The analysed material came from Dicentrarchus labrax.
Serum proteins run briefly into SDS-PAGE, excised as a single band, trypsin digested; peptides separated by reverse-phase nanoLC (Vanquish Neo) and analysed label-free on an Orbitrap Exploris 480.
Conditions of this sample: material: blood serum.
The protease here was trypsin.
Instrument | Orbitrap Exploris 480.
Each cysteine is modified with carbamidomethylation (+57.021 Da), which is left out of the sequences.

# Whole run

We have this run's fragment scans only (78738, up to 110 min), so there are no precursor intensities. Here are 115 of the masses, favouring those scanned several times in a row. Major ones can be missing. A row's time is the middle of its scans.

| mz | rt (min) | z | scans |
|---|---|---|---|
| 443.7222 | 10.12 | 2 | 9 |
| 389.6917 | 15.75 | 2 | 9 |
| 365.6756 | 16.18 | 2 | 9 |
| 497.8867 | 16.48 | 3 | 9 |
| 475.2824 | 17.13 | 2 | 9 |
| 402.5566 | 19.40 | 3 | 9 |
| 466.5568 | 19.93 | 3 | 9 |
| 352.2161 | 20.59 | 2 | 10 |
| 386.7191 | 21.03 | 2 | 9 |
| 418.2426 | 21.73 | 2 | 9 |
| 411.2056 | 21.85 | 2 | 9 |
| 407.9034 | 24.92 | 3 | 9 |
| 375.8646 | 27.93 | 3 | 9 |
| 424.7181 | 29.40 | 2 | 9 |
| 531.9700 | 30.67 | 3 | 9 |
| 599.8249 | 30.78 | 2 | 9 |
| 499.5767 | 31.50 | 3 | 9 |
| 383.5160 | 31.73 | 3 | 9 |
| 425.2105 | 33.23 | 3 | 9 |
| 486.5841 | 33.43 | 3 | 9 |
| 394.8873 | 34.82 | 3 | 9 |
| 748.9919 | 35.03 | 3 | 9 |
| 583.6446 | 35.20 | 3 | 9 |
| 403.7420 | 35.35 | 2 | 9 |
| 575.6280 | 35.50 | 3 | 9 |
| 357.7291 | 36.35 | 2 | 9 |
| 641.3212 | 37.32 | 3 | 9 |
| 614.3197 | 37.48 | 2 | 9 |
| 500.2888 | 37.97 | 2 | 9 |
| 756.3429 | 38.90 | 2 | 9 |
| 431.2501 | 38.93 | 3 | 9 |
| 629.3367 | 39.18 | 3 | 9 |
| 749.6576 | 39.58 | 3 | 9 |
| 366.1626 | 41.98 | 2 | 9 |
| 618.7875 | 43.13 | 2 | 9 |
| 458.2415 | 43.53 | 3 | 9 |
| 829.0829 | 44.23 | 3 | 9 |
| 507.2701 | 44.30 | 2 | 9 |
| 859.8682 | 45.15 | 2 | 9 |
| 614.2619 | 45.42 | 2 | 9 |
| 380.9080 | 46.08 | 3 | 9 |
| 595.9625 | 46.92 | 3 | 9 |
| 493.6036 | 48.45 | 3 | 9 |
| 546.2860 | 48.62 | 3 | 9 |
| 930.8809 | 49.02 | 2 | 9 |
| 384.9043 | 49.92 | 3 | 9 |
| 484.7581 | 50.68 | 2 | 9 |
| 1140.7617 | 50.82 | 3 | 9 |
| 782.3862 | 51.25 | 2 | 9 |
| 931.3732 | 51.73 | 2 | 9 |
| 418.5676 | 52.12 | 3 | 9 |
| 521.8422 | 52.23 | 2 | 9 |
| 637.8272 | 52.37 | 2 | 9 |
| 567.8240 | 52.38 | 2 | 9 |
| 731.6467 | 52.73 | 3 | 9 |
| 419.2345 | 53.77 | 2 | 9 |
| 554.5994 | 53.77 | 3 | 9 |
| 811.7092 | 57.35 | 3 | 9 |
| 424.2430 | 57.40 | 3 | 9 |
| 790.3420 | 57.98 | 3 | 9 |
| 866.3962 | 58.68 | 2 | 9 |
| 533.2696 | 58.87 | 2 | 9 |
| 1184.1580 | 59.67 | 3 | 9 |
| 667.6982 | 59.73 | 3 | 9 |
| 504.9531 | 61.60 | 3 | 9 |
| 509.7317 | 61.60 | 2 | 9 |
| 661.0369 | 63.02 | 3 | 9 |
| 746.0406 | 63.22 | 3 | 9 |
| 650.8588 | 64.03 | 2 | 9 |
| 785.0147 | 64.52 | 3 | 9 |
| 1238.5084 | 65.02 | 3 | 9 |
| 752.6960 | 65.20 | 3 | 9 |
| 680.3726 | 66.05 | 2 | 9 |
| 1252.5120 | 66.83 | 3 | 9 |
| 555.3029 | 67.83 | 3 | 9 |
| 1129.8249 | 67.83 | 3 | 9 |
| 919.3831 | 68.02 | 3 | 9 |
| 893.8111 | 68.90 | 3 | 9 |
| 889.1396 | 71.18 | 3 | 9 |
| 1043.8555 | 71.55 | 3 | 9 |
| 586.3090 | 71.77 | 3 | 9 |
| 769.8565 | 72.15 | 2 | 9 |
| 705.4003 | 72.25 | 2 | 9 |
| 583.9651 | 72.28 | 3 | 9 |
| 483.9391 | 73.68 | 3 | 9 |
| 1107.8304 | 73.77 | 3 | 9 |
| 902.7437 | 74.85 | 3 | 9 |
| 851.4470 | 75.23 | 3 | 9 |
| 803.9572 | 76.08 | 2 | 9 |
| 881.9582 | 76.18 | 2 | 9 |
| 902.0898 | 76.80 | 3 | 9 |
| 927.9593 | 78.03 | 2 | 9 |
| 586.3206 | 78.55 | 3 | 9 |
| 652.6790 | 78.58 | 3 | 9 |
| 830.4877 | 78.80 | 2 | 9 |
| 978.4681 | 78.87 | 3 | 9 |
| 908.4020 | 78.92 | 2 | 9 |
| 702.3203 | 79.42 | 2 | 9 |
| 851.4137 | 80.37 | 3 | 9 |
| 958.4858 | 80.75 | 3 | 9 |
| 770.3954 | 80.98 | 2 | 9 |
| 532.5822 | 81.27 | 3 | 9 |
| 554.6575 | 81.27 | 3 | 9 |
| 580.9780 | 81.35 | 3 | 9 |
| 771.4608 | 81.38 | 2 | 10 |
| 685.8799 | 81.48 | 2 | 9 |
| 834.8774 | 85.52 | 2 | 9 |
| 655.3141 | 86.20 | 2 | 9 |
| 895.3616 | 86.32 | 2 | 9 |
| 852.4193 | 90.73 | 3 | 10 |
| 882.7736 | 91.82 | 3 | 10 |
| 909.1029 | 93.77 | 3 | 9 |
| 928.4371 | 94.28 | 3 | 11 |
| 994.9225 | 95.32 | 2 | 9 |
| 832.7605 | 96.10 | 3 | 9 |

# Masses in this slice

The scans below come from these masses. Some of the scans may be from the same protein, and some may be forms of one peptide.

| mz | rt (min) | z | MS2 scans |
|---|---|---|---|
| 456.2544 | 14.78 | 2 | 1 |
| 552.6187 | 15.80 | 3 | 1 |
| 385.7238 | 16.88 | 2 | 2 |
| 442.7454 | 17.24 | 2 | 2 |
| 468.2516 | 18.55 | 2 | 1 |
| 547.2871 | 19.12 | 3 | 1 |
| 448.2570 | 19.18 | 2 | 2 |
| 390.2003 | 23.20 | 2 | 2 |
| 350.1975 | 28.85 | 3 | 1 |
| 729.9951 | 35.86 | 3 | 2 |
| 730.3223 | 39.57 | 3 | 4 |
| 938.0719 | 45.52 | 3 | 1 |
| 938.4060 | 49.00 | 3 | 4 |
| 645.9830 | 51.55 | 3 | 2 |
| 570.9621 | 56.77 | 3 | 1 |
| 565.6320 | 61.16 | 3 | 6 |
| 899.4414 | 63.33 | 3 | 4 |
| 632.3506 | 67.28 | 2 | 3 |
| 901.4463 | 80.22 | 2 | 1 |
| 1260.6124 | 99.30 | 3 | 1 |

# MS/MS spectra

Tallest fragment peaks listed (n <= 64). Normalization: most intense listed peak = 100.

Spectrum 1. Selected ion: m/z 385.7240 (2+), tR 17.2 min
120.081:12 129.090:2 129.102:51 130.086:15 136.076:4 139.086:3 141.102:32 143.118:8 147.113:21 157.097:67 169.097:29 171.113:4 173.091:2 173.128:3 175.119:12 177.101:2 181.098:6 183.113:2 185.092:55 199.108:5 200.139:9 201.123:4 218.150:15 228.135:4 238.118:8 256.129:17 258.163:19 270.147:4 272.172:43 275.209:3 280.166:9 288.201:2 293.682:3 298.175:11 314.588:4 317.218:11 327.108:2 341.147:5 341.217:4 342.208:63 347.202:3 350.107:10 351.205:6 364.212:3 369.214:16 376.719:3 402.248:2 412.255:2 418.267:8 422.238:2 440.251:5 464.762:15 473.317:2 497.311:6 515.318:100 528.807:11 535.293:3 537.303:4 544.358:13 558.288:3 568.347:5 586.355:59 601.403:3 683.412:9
Fragment ions:
y5 515.318
a2 157.097
y7 2+ 342.208
y6 586.355
b2 185.092
y1-H2O 129.102
int PA-CO 141.102
int PA 169.097
y1 147.113
y5 2+ 258.163
b3 256.129
int APTV 369.214
y1-NH3 130.086
y2 218.150
int PTV 298.175
y3 317.218
y2-H2O 200.139
y7 683.412
int PTV-H2O 280.166
y4 418.267
int VA-CO 143.118
b3-H2O 238.118
y5-H2O 497.311
int PT-H2O 181.098
int PT 199.108
y6-H2O 568.347
int APT 270.147
y2-NH3 201.123
int PAPTVA 537.303
a3 228.135
int VA 171.113
y6 2+ 293.682
b6-H2O 535.293
precursor-H2O 2+ 376.719
Rank 1: SPAPTVAK, 0.99

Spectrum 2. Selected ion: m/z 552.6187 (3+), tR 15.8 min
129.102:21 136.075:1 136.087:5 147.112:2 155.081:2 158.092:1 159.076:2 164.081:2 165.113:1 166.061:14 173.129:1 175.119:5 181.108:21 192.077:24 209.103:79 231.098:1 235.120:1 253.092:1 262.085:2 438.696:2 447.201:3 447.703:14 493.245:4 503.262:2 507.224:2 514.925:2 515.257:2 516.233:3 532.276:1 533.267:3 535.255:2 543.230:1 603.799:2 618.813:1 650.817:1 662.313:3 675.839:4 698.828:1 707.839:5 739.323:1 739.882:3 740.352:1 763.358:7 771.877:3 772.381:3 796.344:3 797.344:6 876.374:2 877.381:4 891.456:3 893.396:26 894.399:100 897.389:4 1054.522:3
Fragment ions:
y6 763.358
y1 175.119
y11 2+ 707.839
y11-CH4SO 2+ 675.839
y4 533.267
y5 662.313
y12 2+ isotope 772.381
y8 1054.522
y12 2+ 771.877
y4-NH3 516.233
y12-CH4SO 2+ 739.882
y7 891.456
y4-H2O 515.257
y12 3+ 514.925
b4 503.262
Y immonium 136.075
y10 2+ 650.817
y11-H2O 2+ 698.828
y10-CH4SO 2+ 618.813
y1-NH3 158.092
Rank 1: IKNM(ox)VYKTETQER, 0.90

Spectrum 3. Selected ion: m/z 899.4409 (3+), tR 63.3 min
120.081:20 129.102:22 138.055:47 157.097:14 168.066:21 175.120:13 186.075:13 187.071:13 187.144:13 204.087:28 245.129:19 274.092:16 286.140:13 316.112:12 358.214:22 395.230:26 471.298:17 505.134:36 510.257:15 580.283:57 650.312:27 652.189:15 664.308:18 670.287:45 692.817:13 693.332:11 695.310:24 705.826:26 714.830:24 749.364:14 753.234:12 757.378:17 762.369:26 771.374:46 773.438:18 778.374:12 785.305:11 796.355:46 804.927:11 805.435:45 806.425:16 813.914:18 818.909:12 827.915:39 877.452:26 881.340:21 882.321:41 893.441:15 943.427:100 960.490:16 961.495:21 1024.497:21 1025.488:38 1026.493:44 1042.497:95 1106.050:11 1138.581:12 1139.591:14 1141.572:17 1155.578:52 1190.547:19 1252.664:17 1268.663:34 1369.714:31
Fragment ions:
y8 943.427
y9 1042.497
y5 580.283
y10 1155.578
b13 2+ 771.374
y7 796.355
b14 2+ 827.915
y11 1268.663
y12 1369.714
b12-H2O 2+ 705.826
b15 2+ 877.452
b13-H2O 2+ 762.369
y6 695.310
b12 2+ 714.830
a2 129.102
F immonium 120.081
b10 1190.547
b11 2+ 664.308
y19 2+ 1141.572
precursor-H2O 3+ 893.441
b2 157.097
int GE 187.071
y1 175.120
b3 286.140
int GEE 316.112
b14-H2O 2+ 818.909
y18 2+ 1106.050
Rank 1: VGEEAFKEHYHTLIVFTDGAYNR, 0.99

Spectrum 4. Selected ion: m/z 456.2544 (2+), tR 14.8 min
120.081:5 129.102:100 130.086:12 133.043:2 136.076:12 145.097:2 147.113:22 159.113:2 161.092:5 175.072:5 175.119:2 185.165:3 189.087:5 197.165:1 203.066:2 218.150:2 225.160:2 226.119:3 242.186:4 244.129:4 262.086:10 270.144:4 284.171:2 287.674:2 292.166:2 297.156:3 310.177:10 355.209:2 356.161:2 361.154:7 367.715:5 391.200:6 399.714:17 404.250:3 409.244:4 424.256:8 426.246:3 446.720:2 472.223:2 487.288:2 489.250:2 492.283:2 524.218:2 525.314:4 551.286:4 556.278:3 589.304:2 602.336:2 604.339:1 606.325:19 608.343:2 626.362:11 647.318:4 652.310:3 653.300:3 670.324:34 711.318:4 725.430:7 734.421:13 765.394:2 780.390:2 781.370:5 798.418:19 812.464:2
Compared with scan 2, this peptide measures about 744.34 Da lighter. Shifted by that mass, divided by the ion's charge: that scan's y7 to 147.113 (y1 here), y8 to 310.177 (y2 here), y12 2+ to 399.714 (y6 2+ here).
Fragment ions:
y1-H2O 129.102
y5 670.324
y1 147.113
y6 798.418
y5-CH4SO 606.325
y6 2+ 399.714
y6-CH4SO 734.421
y1-NH3 130.086
Y immonium 136.076
y2 310.177
precursor-CH4SO 2+ 424.256
int NM(ox)V 361.154
y6-NH3 2+ 391.200
y6-CH4SO 2+ 367.715
y3 409.244
b2 242.186
y5-NH3 653.300
y4 556.278
int KNM(ox)V 489.250
b5 602.336
b6 765.394
int NM(ox)VY 524.218
y4-CH4SO 492.283
y2-H2O 292.166
b2-NH3 225.160
Rank 1: IKNM(ox)VYK, 0.99

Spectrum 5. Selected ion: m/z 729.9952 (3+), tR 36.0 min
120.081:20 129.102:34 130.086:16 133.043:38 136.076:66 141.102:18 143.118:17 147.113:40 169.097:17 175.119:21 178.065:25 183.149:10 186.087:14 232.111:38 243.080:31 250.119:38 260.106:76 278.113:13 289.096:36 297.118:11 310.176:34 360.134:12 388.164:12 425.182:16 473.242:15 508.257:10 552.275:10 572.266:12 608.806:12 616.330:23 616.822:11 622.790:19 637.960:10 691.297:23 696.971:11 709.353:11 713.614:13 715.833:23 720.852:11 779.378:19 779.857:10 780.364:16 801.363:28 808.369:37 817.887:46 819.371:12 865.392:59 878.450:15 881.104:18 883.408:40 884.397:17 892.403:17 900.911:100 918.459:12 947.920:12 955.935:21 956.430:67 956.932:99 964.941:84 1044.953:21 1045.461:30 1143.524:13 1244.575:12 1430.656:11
Fragment ions:
y15 2+ 900.911
y16-NH3 2+ isotope 956.932
y16 2+ 964.941
b2 260.106
y16-NH3 2+ 956.430
Y immonium 136.076
y14 2+ 865.392
y1 147.113
C(cam) immonium 133.043
a2 232.111
y13 2+ 808.369
int CQ 289.096
y2 310.176
y1-H2O 129.102
b9 1045.461
y6 801.363
y11 2+ 715.833
y16-H2O 2+ 955.935
y17 2+ 1044.953
y10 2+ 622.790
int PA-CO 141.102
int PA 169.097
y15-NH3 2+ 892.403
y12 2+ isotope 780.364
y1-NH3 130.086
y3 473.242
int AN 186.087
y9 1143.524
int CQA 360.134
b3 388.164
y9 2+ 572.266
y10 1244.575
y17 3+ 696.971
y11 1430.656
y12 2+ 779.857
Rank 1: VCQANGQWTGREPACYYK, 0.99

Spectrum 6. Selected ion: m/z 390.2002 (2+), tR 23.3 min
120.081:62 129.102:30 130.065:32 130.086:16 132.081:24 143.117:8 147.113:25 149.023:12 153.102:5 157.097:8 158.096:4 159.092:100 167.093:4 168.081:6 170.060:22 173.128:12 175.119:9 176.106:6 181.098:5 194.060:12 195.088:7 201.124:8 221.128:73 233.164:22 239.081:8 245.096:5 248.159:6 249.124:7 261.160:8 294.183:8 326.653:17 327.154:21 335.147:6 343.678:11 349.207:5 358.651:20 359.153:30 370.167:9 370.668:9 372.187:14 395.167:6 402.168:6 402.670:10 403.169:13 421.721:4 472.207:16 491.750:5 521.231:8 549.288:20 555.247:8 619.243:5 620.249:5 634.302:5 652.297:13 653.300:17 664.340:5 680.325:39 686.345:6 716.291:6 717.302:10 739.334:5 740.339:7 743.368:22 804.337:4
Fragment ions:
F immonium 120.081
y6 680.325
a2 129.102
y1 147.113
y1-NH3 130.086
b2 157.097
y2 294.183
Rank 1: VGEEAFK, 0.95

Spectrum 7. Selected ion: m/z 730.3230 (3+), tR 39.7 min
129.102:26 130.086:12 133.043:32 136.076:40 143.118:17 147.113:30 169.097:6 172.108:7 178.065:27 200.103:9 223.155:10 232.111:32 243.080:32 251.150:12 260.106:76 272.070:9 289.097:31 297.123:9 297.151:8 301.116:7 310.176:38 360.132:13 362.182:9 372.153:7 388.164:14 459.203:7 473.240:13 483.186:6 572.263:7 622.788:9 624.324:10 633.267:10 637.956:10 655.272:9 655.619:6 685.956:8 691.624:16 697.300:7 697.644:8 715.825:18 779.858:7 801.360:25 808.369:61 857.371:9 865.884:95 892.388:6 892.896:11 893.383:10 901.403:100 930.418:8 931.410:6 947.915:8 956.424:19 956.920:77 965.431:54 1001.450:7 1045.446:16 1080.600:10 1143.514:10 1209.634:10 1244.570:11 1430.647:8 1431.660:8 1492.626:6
Against scan 5, the neutral mass is about 0.98 Da heavier. Shared peaks include that scan's y9, y9 2+, y10, y10 2+, y11, y11 2+, y12 2+ and y13 2+. Moved by the same mass, divided by the ion's charge: that scan's y14 2+ to 865.884, y15 2+ to 901.403, y16 2+ to 965.431, y17 2+ to 1045.446, y17 3+ to 697.300.
Fragment ions:
y15 2+ 901.403
y14 2+ 865.884
y16-NH3 2+ 956.920
b2 260.106
y13 2+ 808.369
y16 2+ 965.431
Y immonium 136.076
y2 310.176
a2 232.111
C(cam) immonium 133.043
int CQ 289.097
y1 147.113
y1-H2O 129.102
y6 801.360
y16-H2O 2+ 956.424
y11 2+ 715.825
y17 2+ 1045.446
b3 388.164
y3 473.240
int CQA 360.132
y1-NH3 130.086
y10 1244.570
y15-NH3 2+ 892.896
y9 1143.514
y4 633.267
y14-NH3 2+ 857.371
y10 2+ 622.788
int QA 200.103
y11 isotope 1431.660
y11 1430.647
y9 2+ 572.263
y12 2+ 779.858
int QA-CO 172.108
b4 459.203
y17 3+ 697.300
int QAN(deam)G 372.153
int N(deam)GQ 301.116
y15-H2O 2+ 892.388
int PA 169.097
Rank 1: VCQAN(deam)GQWTGREPACYYK, 0.99

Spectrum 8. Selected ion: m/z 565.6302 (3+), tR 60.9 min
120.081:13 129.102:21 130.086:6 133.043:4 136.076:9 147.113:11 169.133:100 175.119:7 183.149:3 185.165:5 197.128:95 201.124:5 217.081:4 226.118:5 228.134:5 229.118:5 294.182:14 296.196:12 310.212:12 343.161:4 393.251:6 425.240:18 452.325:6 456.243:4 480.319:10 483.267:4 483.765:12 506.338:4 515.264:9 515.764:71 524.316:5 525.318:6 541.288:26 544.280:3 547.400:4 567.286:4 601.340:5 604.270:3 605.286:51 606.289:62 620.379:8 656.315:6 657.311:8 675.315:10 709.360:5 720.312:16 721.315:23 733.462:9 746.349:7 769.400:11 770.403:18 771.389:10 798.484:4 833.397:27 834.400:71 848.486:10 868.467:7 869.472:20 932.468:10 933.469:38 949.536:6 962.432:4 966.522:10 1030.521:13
Fragment ions:
y3 2+ 197.128
y1-H2O 129.102
y2 294.182
F immonium 120.081
y1 147.113
y7 848.486
b7 675.315
y6 733.462
b7-H2O 657.311
y5 620.379
b8 746.349
y8 949.536
y1-NH3 130.086
y3 393.251
b10 962.432
int DLN 343.161
int DLNL 456.243
y4 506.338
b6 604.270
Rank 1: MGDKATAATDLNLVFK, 0.99
Apparently also in the isolation window: VPVLDPM(ox)WR/2 at m/z 564.80, with y1 175.119, b3 296.196, y4 605.286, y5 720.312, y6 833.397, y7 932.468

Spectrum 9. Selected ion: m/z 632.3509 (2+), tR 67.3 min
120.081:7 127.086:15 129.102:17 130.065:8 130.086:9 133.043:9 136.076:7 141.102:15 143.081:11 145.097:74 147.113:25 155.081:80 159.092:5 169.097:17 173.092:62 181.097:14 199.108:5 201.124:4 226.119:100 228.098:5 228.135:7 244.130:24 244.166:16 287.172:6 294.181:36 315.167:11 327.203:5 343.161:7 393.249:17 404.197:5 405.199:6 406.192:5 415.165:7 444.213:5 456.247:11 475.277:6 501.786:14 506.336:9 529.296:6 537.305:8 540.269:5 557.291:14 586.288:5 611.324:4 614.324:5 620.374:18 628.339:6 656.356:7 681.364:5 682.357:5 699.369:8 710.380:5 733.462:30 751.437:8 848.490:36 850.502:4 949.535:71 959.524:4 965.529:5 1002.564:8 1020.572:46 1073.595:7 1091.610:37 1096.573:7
Relative to scan 8, this peptide measures about 431.18 Da lighter. Recurring here: that scan's y1, y2, y3, y4, y5, y6, y7 and y8. Shifted by that mass: that scan's b6 to 173.092 (b2 here), b7 to 244.130 (b3 here), b8 to 315.167 (b4 here).
Fragment ions:
b3-H2O 226.119
b2-H2O 155.081
a2 145.097
y8 949.535
b2 173.092
y9 1020.572
y10 1091.610
y7 848.490
y2 294.181
y6 733.462
y1 147.113
b3 244.130
y5 620.374
y3 393.249
y1-H2O 129.102
y9-H2O 2+ 501.786
b4 315.167
int AA 143.081
int DLNL 456.247
y1-NH3 130.086
y4 506.336
y10-H2O 2+ 537.305
y9-H2O 1002.564
int DLN 343.161
y10-H2O 1073.595
F immonium 120.081
int LN 228.135
a4 287.172
y8 2+ 475.277
int TDLN 444.213
int NLV 327.203
Rank 1: ATAATDLNLVFK, 0.99

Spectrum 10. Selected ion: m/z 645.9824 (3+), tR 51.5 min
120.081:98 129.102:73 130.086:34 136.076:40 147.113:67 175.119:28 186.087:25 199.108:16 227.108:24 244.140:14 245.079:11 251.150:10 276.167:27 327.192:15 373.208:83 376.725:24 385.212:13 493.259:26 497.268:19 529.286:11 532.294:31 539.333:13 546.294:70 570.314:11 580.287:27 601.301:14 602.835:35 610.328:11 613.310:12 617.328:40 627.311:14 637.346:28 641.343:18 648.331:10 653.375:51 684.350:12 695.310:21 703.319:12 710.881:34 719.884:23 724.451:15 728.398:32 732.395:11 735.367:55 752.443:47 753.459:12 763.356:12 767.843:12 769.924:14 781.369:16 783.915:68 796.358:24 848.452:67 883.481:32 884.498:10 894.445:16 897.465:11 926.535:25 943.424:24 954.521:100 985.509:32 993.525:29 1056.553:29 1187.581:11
Compared with scan 3, this peptide measures about 760.38 Da lighter. Recurring here: scan 3's y1, y5, y6, y7 and y8. Moved by the same mass, divided by the ion's charge: scan 3's b15 2+ to 497.268 (b8 2+ here).
Fragment ions:
F immonium 120.081
Y immonium 136.076
b8 993.525
y1 175.119
y5 580.287
y8 943.424
y7 796.358
y6 695.310
b8 2+ 497.268
b6 781.369
b7 894.445
b6-H2O 763.356
Rank 1: EHYHTLIVFTDGAYNR, 0.90

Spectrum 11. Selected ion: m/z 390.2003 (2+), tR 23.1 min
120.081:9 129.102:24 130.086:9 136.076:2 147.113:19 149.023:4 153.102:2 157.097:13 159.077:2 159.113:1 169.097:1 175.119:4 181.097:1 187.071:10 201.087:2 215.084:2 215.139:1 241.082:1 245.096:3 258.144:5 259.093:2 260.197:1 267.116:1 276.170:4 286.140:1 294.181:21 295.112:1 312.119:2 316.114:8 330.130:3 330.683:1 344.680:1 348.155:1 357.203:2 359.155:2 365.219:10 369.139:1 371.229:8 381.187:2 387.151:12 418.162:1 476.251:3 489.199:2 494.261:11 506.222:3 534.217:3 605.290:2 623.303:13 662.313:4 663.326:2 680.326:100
The same precursor as scan 6 and at about the same time. The peaks in common include scan 6's b2, y1, y2 and y6.
Fragment ions:
y6 680.326
a2 129.102
y2 294.181
y1 147.113
y5 623.303
b2 157.097
int GEEA 387.151
y4 494.261
y3 365.219
int GE 187.071
F immonium 120.081
y1-NH3 130.086
int GEE 316.114
a3 258.144
y2-H2O 276.170
y6-H2O 662.313
int EEA 330.130
y4-H2O 476.251
int GE-CO 159.077
int EA 201.087
y5-H2O 605.290
int EEA-H2O 312.119
int EE 259.093
int EE-H2O 241.082
b3 286.140
int EAF 348.155
Rank 1: VGEEAFK, 0.99

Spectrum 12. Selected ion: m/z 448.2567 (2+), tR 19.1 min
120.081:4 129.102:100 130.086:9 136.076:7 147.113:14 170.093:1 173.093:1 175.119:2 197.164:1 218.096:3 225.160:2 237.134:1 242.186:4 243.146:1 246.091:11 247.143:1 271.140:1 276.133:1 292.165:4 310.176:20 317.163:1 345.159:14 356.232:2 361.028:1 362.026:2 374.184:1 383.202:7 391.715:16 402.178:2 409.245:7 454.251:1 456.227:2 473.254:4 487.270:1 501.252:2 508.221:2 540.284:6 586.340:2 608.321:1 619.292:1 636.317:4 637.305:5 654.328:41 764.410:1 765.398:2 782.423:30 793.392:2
Compared with scan 4, the neutral mass is about 16.00 Da lighter. The peaks in common include that scan's b2, y1, y2 and y3. Moved by the same mass, divided by the ion's charge: that scan's b5 to 586.340, y4 to 540.284, y5 to 654.328, y6 to 782.423, y6 2+ to 391.715.
Fragment ions:
y1-H2O 129.102
y5 654.328
y6 782.423
y2 310.176
y6 2+ 391.715
y1 147.113
int NMV 345.159
int NM 246.091
y1-NH3 130.086
y6-NH3 2+ 383.202
y3 409.245
Y immonium 136.076
y4 540.284
y5-NH3 637.305
int KNMV 473.254
b2 242.186
y2-H2O 292.165
int NM-CO 218.096
y6-NH3 765.398
int NMVY 508.221
b5 586.340
b2-NH3 225.160
b3 356.232
b4 487.270
int KNM 374.184
int KN 243.146
Rank 1: IKNMVYK, 0.99

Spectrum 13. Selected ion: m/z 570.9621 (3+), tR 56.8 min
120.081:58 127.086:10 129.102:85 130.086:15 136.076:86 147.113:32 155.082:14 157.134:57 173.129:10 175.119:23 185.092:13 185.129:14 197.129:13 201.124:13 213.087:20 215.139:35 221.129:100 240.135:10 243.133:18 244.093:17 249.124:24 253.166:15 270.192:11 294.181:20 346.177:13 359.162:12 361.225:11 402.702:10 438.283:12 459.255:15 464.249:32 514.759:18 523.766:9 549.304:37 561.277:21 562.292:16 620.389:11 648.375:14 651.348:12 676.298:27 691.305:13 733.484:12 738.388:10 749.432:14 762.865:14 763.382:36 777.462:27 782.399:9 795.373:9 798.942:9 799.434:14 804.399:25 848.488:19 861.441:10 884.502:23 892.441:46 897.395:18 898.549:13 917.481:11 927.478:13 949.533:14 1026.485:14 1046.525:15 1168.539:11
Relative to scan 8, this peptide measures about 16.00 Da heavier. The peaks in common include that scan's y1, y2, y3 2+, y7 and y8. Shifted by that mass: scan 8's b7 to 691.305.
Fragment ions:
y1-H2O 129.102
F immonium 120.081
y1 147.113
y2 294.181
y7 848.488
y1-NH3 130.086
y8 949.533
b7 691.305
y3 2+ 197.129
Rank 1: M(ox)GDKATAATDLNLVFK, 0.90

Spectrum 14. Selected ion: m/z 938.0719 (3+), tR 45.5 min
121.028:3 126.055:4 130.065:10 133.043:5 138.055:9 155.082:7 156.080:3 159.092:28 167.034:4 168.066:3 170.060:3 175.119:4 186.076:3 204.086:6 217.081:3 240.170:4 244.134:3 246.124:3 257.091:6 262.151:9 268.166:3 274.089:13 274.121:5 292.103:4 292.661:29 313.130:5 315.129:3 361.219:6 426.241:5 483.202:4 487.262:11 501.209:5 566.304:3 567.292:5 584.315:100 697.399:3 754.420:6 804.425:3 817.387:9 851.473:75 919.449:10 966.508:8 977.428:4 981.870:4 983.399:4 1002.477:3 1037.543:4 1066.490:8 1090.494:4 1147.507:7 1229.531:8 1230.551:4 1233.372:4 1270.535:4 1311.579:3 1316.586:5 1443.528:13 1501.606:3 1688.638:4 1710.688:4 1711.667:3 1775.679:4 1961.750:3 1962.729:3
Fragment ions:
y6 584.315
y9 851.473
y6 2+ 292.661
W immonium 159.092
y5 487.262
y2 262.151
y10 966.508
y22 2+ 1147.507
int PG 155.082
y8 754.420
b3-H2O 313.130
y9 2+ 426.241
b2 274.121
b5-H2O 501.209
y6-NH3 567.292
C(cam) immonium 133.043
y1 175.119
y11 1037.543
b16 1775.679
int PGI 268.166
y6-H2O 566.304
y5 2+ 244.134
int DT 217.081
b18 1961.750
b14 1501.606
y7 697.399
a2 246.124
Rank 1: WSGSTPICSHDTGDNCADPGIPPGASR, 0.90

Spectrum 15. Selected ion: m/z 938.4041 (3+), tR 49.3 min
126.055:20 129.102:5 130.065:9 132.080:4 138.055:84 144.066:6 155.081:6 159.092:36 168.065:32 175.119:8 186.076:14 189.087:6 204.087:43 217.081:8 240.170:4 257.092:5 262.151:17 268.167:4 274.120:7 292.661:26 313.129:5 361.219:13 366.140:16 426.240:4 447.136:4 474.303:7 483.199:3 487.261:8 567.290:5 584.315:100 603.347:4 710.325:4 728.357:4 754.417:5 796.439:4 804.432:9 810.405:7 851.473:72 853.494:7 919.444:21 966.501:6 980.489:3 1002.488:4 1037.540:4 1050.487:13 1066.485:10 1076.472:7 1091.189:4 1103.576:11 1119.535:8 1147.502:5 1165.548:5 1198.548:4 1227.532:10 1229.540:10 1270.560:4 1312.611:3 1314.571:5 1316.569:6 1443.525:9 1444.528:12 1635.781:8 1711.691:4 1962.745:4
Fragment ions:
y6 584.315
y9 851.473
W immonium 159.092
y6 2+ 292.661
y2 262.151
y5 487.261
y1 175.119
b2 274.120
y10 966.501
b3-H2O 313.129
y6-NH3 567.290
y22 2+ 1147.502
y8 754.417
y11 1037.540
int PGI 268.167
y9 2+ 426.240
Rank 1: WSGSTPICSHDTGDNCADPGIPPGASR with an M+1 precursor, 0.70; else WSGSTPICSHDTGDN(deam)CADPGIPPGASR, 0.15; else something else, 0.15
The extra dalton could be deamidation or an isotope peak.

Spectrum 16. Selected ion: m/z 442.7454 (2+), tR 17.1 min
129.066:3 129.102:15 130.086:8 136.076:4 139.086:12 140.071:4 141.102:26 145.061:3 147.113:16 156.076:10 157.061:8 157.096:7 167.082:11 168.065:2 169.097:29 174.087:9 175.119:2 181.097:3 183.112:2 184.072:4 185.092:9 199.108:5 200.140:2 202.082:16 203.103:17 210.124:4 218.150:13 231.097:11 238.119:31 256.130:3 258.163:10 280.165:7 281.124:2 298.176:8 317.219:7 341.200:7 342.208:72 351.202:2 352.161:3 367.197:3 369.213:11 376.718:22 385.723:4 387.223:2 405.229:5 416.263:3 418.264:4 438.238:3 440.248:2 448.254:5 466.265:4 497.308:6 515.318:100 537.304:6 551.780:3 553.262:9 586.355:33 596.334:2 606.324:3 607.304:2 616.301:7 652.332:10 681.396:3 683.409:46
Relative to scan 1, this peptide measures about 114.04 Da heavier. Shared peaks include scan 1's y2, y3, y4, y5, y5 2+, y6, y7 and y7 2+.
Fragment ions:
y5 515.318
y7 2+ 342.208
y7 683.409
y6 586.355
int SPA-H2O 238.119
int PA 169.097
int PA-CO 141.102
y8-H2O 2+ 376.718
y1 147.113
b3 202.082
y1-H2O 129.102
y2 218.150
int SP-H2O 167.082
int APTV 369.213
y5 2+ 258.163
a3 174.087
int SP 185.092
y1-NH3 130.086
int PTV 298.176
int SP-CO 157.096
int PTV-H2O 280.165
y3 317.219
int PAPTVA 537.304
y5-H2O 497.308
y9-H2O 2+ 405.229
int PT 199.108
y8 2+ 385.723
y4 418.264
int PAPTV 466.265
b3-H2O 184.072
int GS 145.061
int PT-H2O 181.097
int SPA 256.130
b5-H2O 352.161
int PAPT 367.197
y2-H2O 200.140
b4-H2O 281.124
Rank 1: GGSPAPTVAK, 0.99

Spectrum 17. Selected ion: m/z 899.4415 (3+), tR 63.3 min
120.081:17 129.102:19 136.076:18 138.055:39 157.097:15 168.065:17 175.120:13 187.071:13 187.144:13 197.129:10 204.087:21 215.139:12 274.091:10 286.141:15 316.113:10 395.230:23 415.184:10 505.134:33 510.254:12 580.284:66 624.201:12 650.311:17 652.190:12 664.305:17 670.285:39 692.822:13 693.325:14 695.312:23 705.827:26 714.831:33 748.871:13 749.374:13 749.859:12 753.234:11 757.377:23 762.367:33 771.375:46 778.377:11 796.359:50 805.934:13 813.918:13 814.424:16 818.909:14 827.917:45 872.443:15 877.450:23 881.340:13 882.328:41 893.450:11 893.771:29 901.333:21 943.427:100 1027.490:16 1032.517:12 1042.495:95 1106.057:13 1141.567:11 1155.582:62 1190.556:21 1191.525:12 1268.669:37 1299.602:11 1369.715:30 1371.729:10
Same precursor as scan 3 and at about the same time. The peaks in common include scan 3's y7, y8, y9, y10, y11, y12, y18 2+ and y19 2+.
Fragment ions:
y8 943.427
y9 1042.495
y5 580.284
y10 1155.582
y7 796.359
b13 2+ 771.375
b14 2+ 827.917
y11 1268.669
b12 2+ 714.831
b13-H2O 2+ 762.367
y12 1369.715
precursor-NH3 3+ 893.771
b12-H2O 2+ 705.827
b15 2+ 877.450
y6 695.312
b10 1190.556
a2 129.102
Y immonium 136.076
b11 2+ 664.305
F immonium 120.081
b9 1027.490
b2 157.097
b3 286.141
b14-H2O 2+ 818.909
int TL-CO 187.144
y18 2+ 1106.057
int GE 187.071
y1 175.120
int TL 215.139
y17 2+ 1032.517
precursor-H2O 3+ 893.450
y19 2+ 1141.567
int TL-H2O 197.129
int GEE 316.113
b4 415.184
Rank 1: VGEEAFKEHYHTLIVFTDGAYNR, 0.99

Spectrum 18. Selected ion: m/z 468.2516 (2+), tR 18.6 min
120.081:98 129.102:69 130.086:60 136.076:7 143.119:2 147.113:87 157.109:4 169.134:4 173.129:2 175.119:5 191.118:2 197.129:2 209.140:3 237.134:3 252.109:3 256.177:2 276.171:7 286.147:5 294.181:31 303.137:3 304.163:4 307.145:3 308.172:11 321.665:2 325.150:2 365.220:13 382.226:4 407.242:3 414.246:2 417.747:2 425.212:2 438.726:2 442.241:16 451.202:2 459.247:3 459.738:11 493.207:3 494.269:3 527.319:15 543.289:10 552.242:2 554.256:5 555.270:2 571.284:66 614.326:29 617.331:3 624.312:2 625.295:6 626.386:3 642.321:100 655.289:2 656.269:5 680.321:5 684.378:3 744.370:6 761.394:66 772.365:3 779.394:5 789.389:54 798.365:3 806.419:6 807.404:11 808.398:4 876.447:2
Against scan 11, this peptide measures about 156.10 Da heavier. The peaks in common include scan 11's y1, y2, y3 and y6. Moved by the same mass: that scan's b3 to 442.241 (b4 here), y5 to 779.394 (y7 here).
Fragment ions:
b6 642.321
F immonium 120.081
y1 147.113
y1-H2O 129.102
a7 761.394
b5 571.284
y1-NH3 130.086
b7 789.389
y2 294.181
a6 614.326
b4 442.241
y3 365.220
precursor-NH3 2+ 459.738
a5 543.289
y2-H2O 276.171
b6-NH3 625.295
b5 2+ 286.147
b5-NH3 554.256
y6 680.321
y7 779.394
b7-NH3 772.365
precursor-H2O 2+ 459.247
a4 414.246
b2 256.177
b4-NH3 425.212
b6-H2O 624.312
b6 2+ 321.665
Rank 1: RVGEEAFK, 0.99

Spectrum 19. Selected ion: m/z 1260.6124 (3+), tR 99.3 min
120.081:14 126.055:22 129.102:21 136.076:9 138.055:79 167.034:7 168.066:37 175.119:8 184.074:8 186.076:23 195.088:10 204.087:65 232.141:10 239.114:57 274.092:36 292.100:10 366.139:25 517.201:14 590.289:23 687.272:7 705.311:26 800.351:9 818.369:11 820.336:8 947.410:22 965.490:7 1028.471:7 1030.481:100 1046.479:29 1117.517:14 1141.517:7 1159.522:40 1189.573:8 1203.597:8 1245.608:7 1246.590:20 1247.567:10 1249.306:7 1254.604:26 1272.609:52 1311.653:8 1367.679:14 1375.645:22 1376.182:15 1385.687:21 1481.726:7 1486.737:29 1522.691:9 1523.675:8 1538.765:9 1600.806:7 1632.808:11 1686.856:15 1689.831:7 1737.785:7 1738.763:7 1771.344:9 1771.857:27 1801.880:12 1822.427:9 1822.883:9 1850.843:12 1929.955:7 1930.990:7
Fragment ions:
y9 1030.481
b2 239.114
y11 1272.609
y10 1159.522
b9 1046.479
y13 1486.737
y32 2+ isotope 1771.857
y6 705.311
b23 2+ 1254.604
y5 590.289
b8 947.410
y12 1385.687
y15 1686.856
F immonium 120.081
b10 1117.517
y25 2+ 1367.679
b4 517.201
b17 1850.843
y16 1801.880
b7 818.369
y2 232.141
Y immonium 136.076
y32 2+ 1771.344
b7-H2O 800.351
y1 175.119
y7 820.336
y31 2+ 1689.831
y17 1929.955
y10-H2O 1141.517
b9-H2O 1028.471
y17 2+ 965.490
y27 2+ 1481.726
b23-H2O 2+ 1245.608
b6-H2O 687.272
Rank 1: HTYDTSLEVAEEFGSAIKDSLTILEPIDDTQEGR, 0.99

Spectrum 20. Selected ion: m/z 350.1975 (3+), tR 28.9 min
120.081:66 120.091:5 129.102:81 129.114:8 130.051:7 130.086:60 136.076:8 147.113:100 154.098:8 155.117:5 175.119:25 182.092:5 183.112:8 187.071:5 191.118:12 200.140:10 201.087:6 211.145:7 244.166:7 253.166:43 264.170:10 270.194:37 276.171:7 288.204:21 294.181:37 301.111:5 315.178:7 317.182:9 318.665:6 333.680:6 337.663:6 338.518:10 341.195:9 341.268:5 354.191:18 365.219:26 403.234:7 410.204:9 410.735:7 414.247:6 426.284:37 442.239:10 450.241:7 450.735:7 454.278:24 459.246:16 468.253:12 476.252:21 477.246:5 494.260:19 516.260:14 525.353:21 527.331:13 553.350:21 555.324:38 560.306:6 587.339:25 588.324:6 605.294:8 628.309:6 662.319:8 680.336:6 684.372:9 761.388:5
Against scan 18, this peptide measures about 113.08 Da heavier. Recurring here: scan 18's y1, y2, y3 and y6. Shifted by that mass: scan 18's b4 to 555.324 (b5 here), b5 to 684.372 (b6 here).
Fragment ions:
y1 147.113
y1-H2O 129.102
F immonium 120.081
y1-NH3 130.086
b2-NH3 253.166
b5 555.324
y2 294.181
b2 270.194
b4 426.284
y3 365.219
y4-H2O 476.252
y4 494.260
y8-H2O 2+ 459.246
a5 527.331
y8 2+ 468.253
int RVGE 442.239
b6 684.372
y5-H2O 605.294
y3 2+ 183.112
R immonium 129.114
y6-H2O 662.319
y2-H2O 276.171
y6 680.336
int EA 201.087
b6-H2O 2+ 333.680
a3 341.268
int GE 187.071
y7-H2O 761.388
Rank 1: LRVGEEAFK, 0.99

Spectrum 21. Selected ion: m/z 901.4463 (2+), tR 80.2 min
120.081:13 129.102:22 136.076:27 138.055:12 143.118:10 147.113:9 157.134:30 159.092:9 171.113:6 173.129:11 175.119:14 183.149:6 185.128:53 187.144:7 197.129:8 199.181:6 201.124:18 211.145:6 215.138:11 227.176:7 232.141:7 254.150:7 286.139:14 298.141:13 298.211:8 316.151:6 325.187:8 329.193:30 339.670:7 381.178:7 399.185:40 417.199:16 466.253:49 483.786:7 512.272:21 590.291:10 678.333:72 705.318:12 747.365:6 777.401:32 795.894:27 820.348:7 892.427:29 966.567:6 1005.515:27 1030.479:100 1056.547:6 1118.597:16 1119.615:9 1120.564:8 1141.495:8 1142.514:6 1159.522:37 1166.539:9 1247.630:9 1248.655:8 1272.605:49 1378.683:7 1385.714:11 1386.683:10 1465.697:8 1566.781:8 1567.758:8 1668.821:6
Compared with scan 19, the neutral mass is about 1977.94 Da lighter. Recurring here: that scan's y1, y2, y5, y6, y7, y9, y10 and y11.
Fragment ions:
y9 1030.479
y11 1272.605
b4-H2O 399.185
y10 1159.522
b5-H2O 512.272
b4 417.199
y1 175.119
b3-H2O 298.141
y6 705.318
y5 590.291
y2 232.141
y7 820.348
b3 316.151
Rank 1: DSLTILEPIDDTQEGR, 0.99
Apparently also in the isolation window: IALSADNSEMTTSMEILDVPDHPGR/3 at m/z 900.43, with b2 185.128, b3 298.211, y3 329.193, y4 466.253, y6 678.333, y7 777.401, y8 892.427, y9 1005.515, y10 1118.597, y12 1378.683

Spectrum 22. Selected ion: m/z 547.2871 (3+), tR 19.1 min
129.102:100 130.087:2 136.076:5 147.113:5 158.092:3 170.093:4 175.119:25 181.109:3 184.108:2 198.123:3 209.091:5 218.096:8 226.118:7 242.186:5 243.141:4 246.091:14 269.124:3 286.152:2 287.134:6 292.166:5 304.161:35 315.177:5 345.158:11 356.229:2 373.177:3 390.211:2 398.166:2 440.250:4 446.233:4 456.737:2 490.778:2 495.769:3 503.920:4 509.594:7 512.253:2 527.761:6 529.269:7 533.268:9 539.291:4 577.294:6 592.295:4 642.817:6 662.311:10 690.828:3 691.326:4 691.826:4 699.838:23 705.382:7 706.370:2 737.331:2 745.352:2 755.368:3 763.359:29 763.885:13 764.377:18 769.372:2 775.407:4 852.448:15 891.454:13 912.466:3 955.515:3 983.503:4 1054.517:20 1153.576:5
Relative to scan 2, the neutral mass is about 15.99 Da lighter. The peaks in common include scan 2's y1, y4, y5, y6, y7 and y8. Shifted by that mass, divided by the ion's charge: scan 2's y10 2+ to 642.817, y11 2+ to 699.838, y12 2+ to 763.885, y12 3+ to 509.594.
Fragment ions:
y2 304.161
y6 763.359
y1 175.119
y11 2+ 699.838
y8 1054.517
int NM 246.091
y12 2+ 763.885
y7 891.454
int NMV 345.158
y5 662.311
y4 533.268
int NM-CO 218.096
y12 3+ 509.594
y10 2+ 642.817
y9 2+ 577.294
y2-NH3 287.134
y8 2+ 527.761
Y immonium 136.076
int YK 292.166
y9 1153.576
b2 242.186
y7 2+ 446.233
y11-NH3 2+ isotope 691.826
y11-NH3 2+ 691.326
y1-NH3 158.092
y12-NH3 2+ 755.368
y11-H2O 2+ 690.828
y6-H2O 2+ 373.177
y2-H2O 286.152
b3 356.229
y6-H2O 745.352
Rank 1: IKNMVYKTETQER, 0.99

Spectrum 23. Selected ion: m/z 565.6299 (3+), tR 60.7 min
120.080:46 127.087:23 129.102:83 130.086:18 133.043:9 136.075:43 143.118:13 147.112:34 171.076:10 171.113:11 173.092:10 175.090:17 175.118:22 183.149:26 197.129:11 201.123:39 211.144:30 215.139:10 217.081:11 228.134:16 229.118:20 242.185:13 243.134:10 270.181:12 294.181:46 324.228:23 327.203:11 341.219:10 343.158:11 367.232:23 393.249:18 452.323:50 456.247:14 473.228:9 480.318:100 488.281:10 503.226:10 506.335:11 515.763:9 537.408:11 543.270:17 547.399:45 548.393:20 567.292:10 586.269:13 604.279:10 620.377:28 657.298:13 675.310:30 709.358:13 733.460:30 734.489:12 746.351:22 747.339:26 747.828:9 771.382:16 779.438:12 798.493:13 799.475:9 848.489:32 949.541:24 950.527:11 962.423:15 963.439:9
Same precursor as scan 8 and at about the same time. Shared peaks include that scan's y2, y3, y3 2+, y4, y5, y6, y7 and y8.
Fragment ions:
y1-H2O 129.102
F immonium 120.080
y2 294.181
y1 147.112
y7 848.489
b7 675.310
y6 733.460
y5 620.377
y8 949.541
y6 2+ 367.232
b8 746.351
y3 393.249
y1-NH3 130.086
b10 962.423
int DLNL 456.247
b6-H2O 586.269
b7-H2O 657.298
int DLN 343.158
y3 2+ 197.129
int NLV 327.203
y4 506.335
int LNL 341.219
b5 503.226
b6 604.279
Rank 1: MGDKATAATDLNLVFK, 0.99

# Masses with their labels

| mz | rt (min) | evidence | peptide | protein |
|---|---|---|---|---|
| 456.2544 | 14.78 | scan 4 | IKNM(ox)VYK | C3/C5 convertase (A0A8C4EH92) |
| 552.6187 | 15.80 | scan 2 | IKNM(ox)VYKTETQER | C3/C5 convertase (A0A8C4EH92) |
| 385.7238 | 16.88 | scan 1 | SPAPTVAK | C3/C5 convertase (A0A8C4EH92) |
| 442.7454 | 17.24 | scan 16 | GGSPAPTVAK | C3/C5 convertase (A0A8C4EH92) |
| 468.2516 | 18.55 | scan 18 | RVGEEAFK | C3/C5 convertase (A0A8C4EH92) |
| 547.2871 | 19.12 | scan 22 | IKNMVYKTETQER | C3/C5 convertase (A0A8C4EH92) |
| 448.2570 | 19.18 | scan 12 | IKNMVYK | C3/C5 convertase (A0A8C4EH92) |
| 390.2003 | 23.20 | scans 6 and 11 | VGEEAFK | C3/C5 convertase (A0A8C4EH92) |
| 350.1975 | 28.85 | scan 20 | LRVGEEAFK | C3/C5 convertase (A0A8C4EH92) |
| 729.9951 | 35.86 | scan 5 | VCQANGQWTGREPACYYK | C3/C5 convertase (A0A8C4EH92) |
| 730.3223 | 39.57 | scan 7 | VCQAN(deam)GQWTGREPACYYK | C3/C5 convertase (A0A8C4EH92) |
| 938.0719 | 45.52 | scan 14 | WSGSTPICSHDTGDNCADPGIPPGASR | C3/C5 convertase (A0A8C4EH92) |
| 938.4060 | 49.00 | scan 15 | WSGSTPICSHDTGDNCADPGIPPGASR with an M+1 precursor (uncertain) | C3/C5 convertase (A0A8C4EH92) |
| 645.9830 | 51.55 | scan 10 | EHYHTLIVFTDGAYNR | C3/C5 convertase (A0A8C4EH92) |
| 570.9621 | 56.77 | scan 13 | M(ox)GDKATAATDLNLVFK | C3/C5 convertase (A0A8C4EH92) |
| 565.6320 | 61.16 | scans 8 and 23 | MGDKATAATDLNLVFK | C3/C5 convertase (A0A8C4EH92) |
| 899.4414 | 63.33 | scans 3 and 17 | VGEEAFKEHYHTLIVFTDGAYNR | C3/C5 convertase (A0A8C4EH92) |
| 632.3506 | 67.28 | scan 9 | ATAATDLNLVFK | C3/C5 convertase (A0A8C4EH92) |
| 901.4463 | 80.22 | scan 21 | DSLTILEPIDDTQEGR | C3/C5 convertase (A0A8C4EH92) |
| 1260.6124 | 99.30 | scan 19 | HTYDTSLEVAEEFGSAIKDSLTILEPIDDTQEGR | C3/C5 convertase (A0A8C4EH92) |

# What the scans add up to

- Scans 1, 2, 3, 4, 5, 6, 7, 8, 9, 10, 11, 12, 13, 14, 15, 16, 17, 18, 19, 20, 21, 22 and 23: 15 peptides of C3/C5 convertase (LOC127363596, A0A8C4EH92). These scans cover residues 158-184, 212-263, 350-365 and 376-423 of its 775 residues.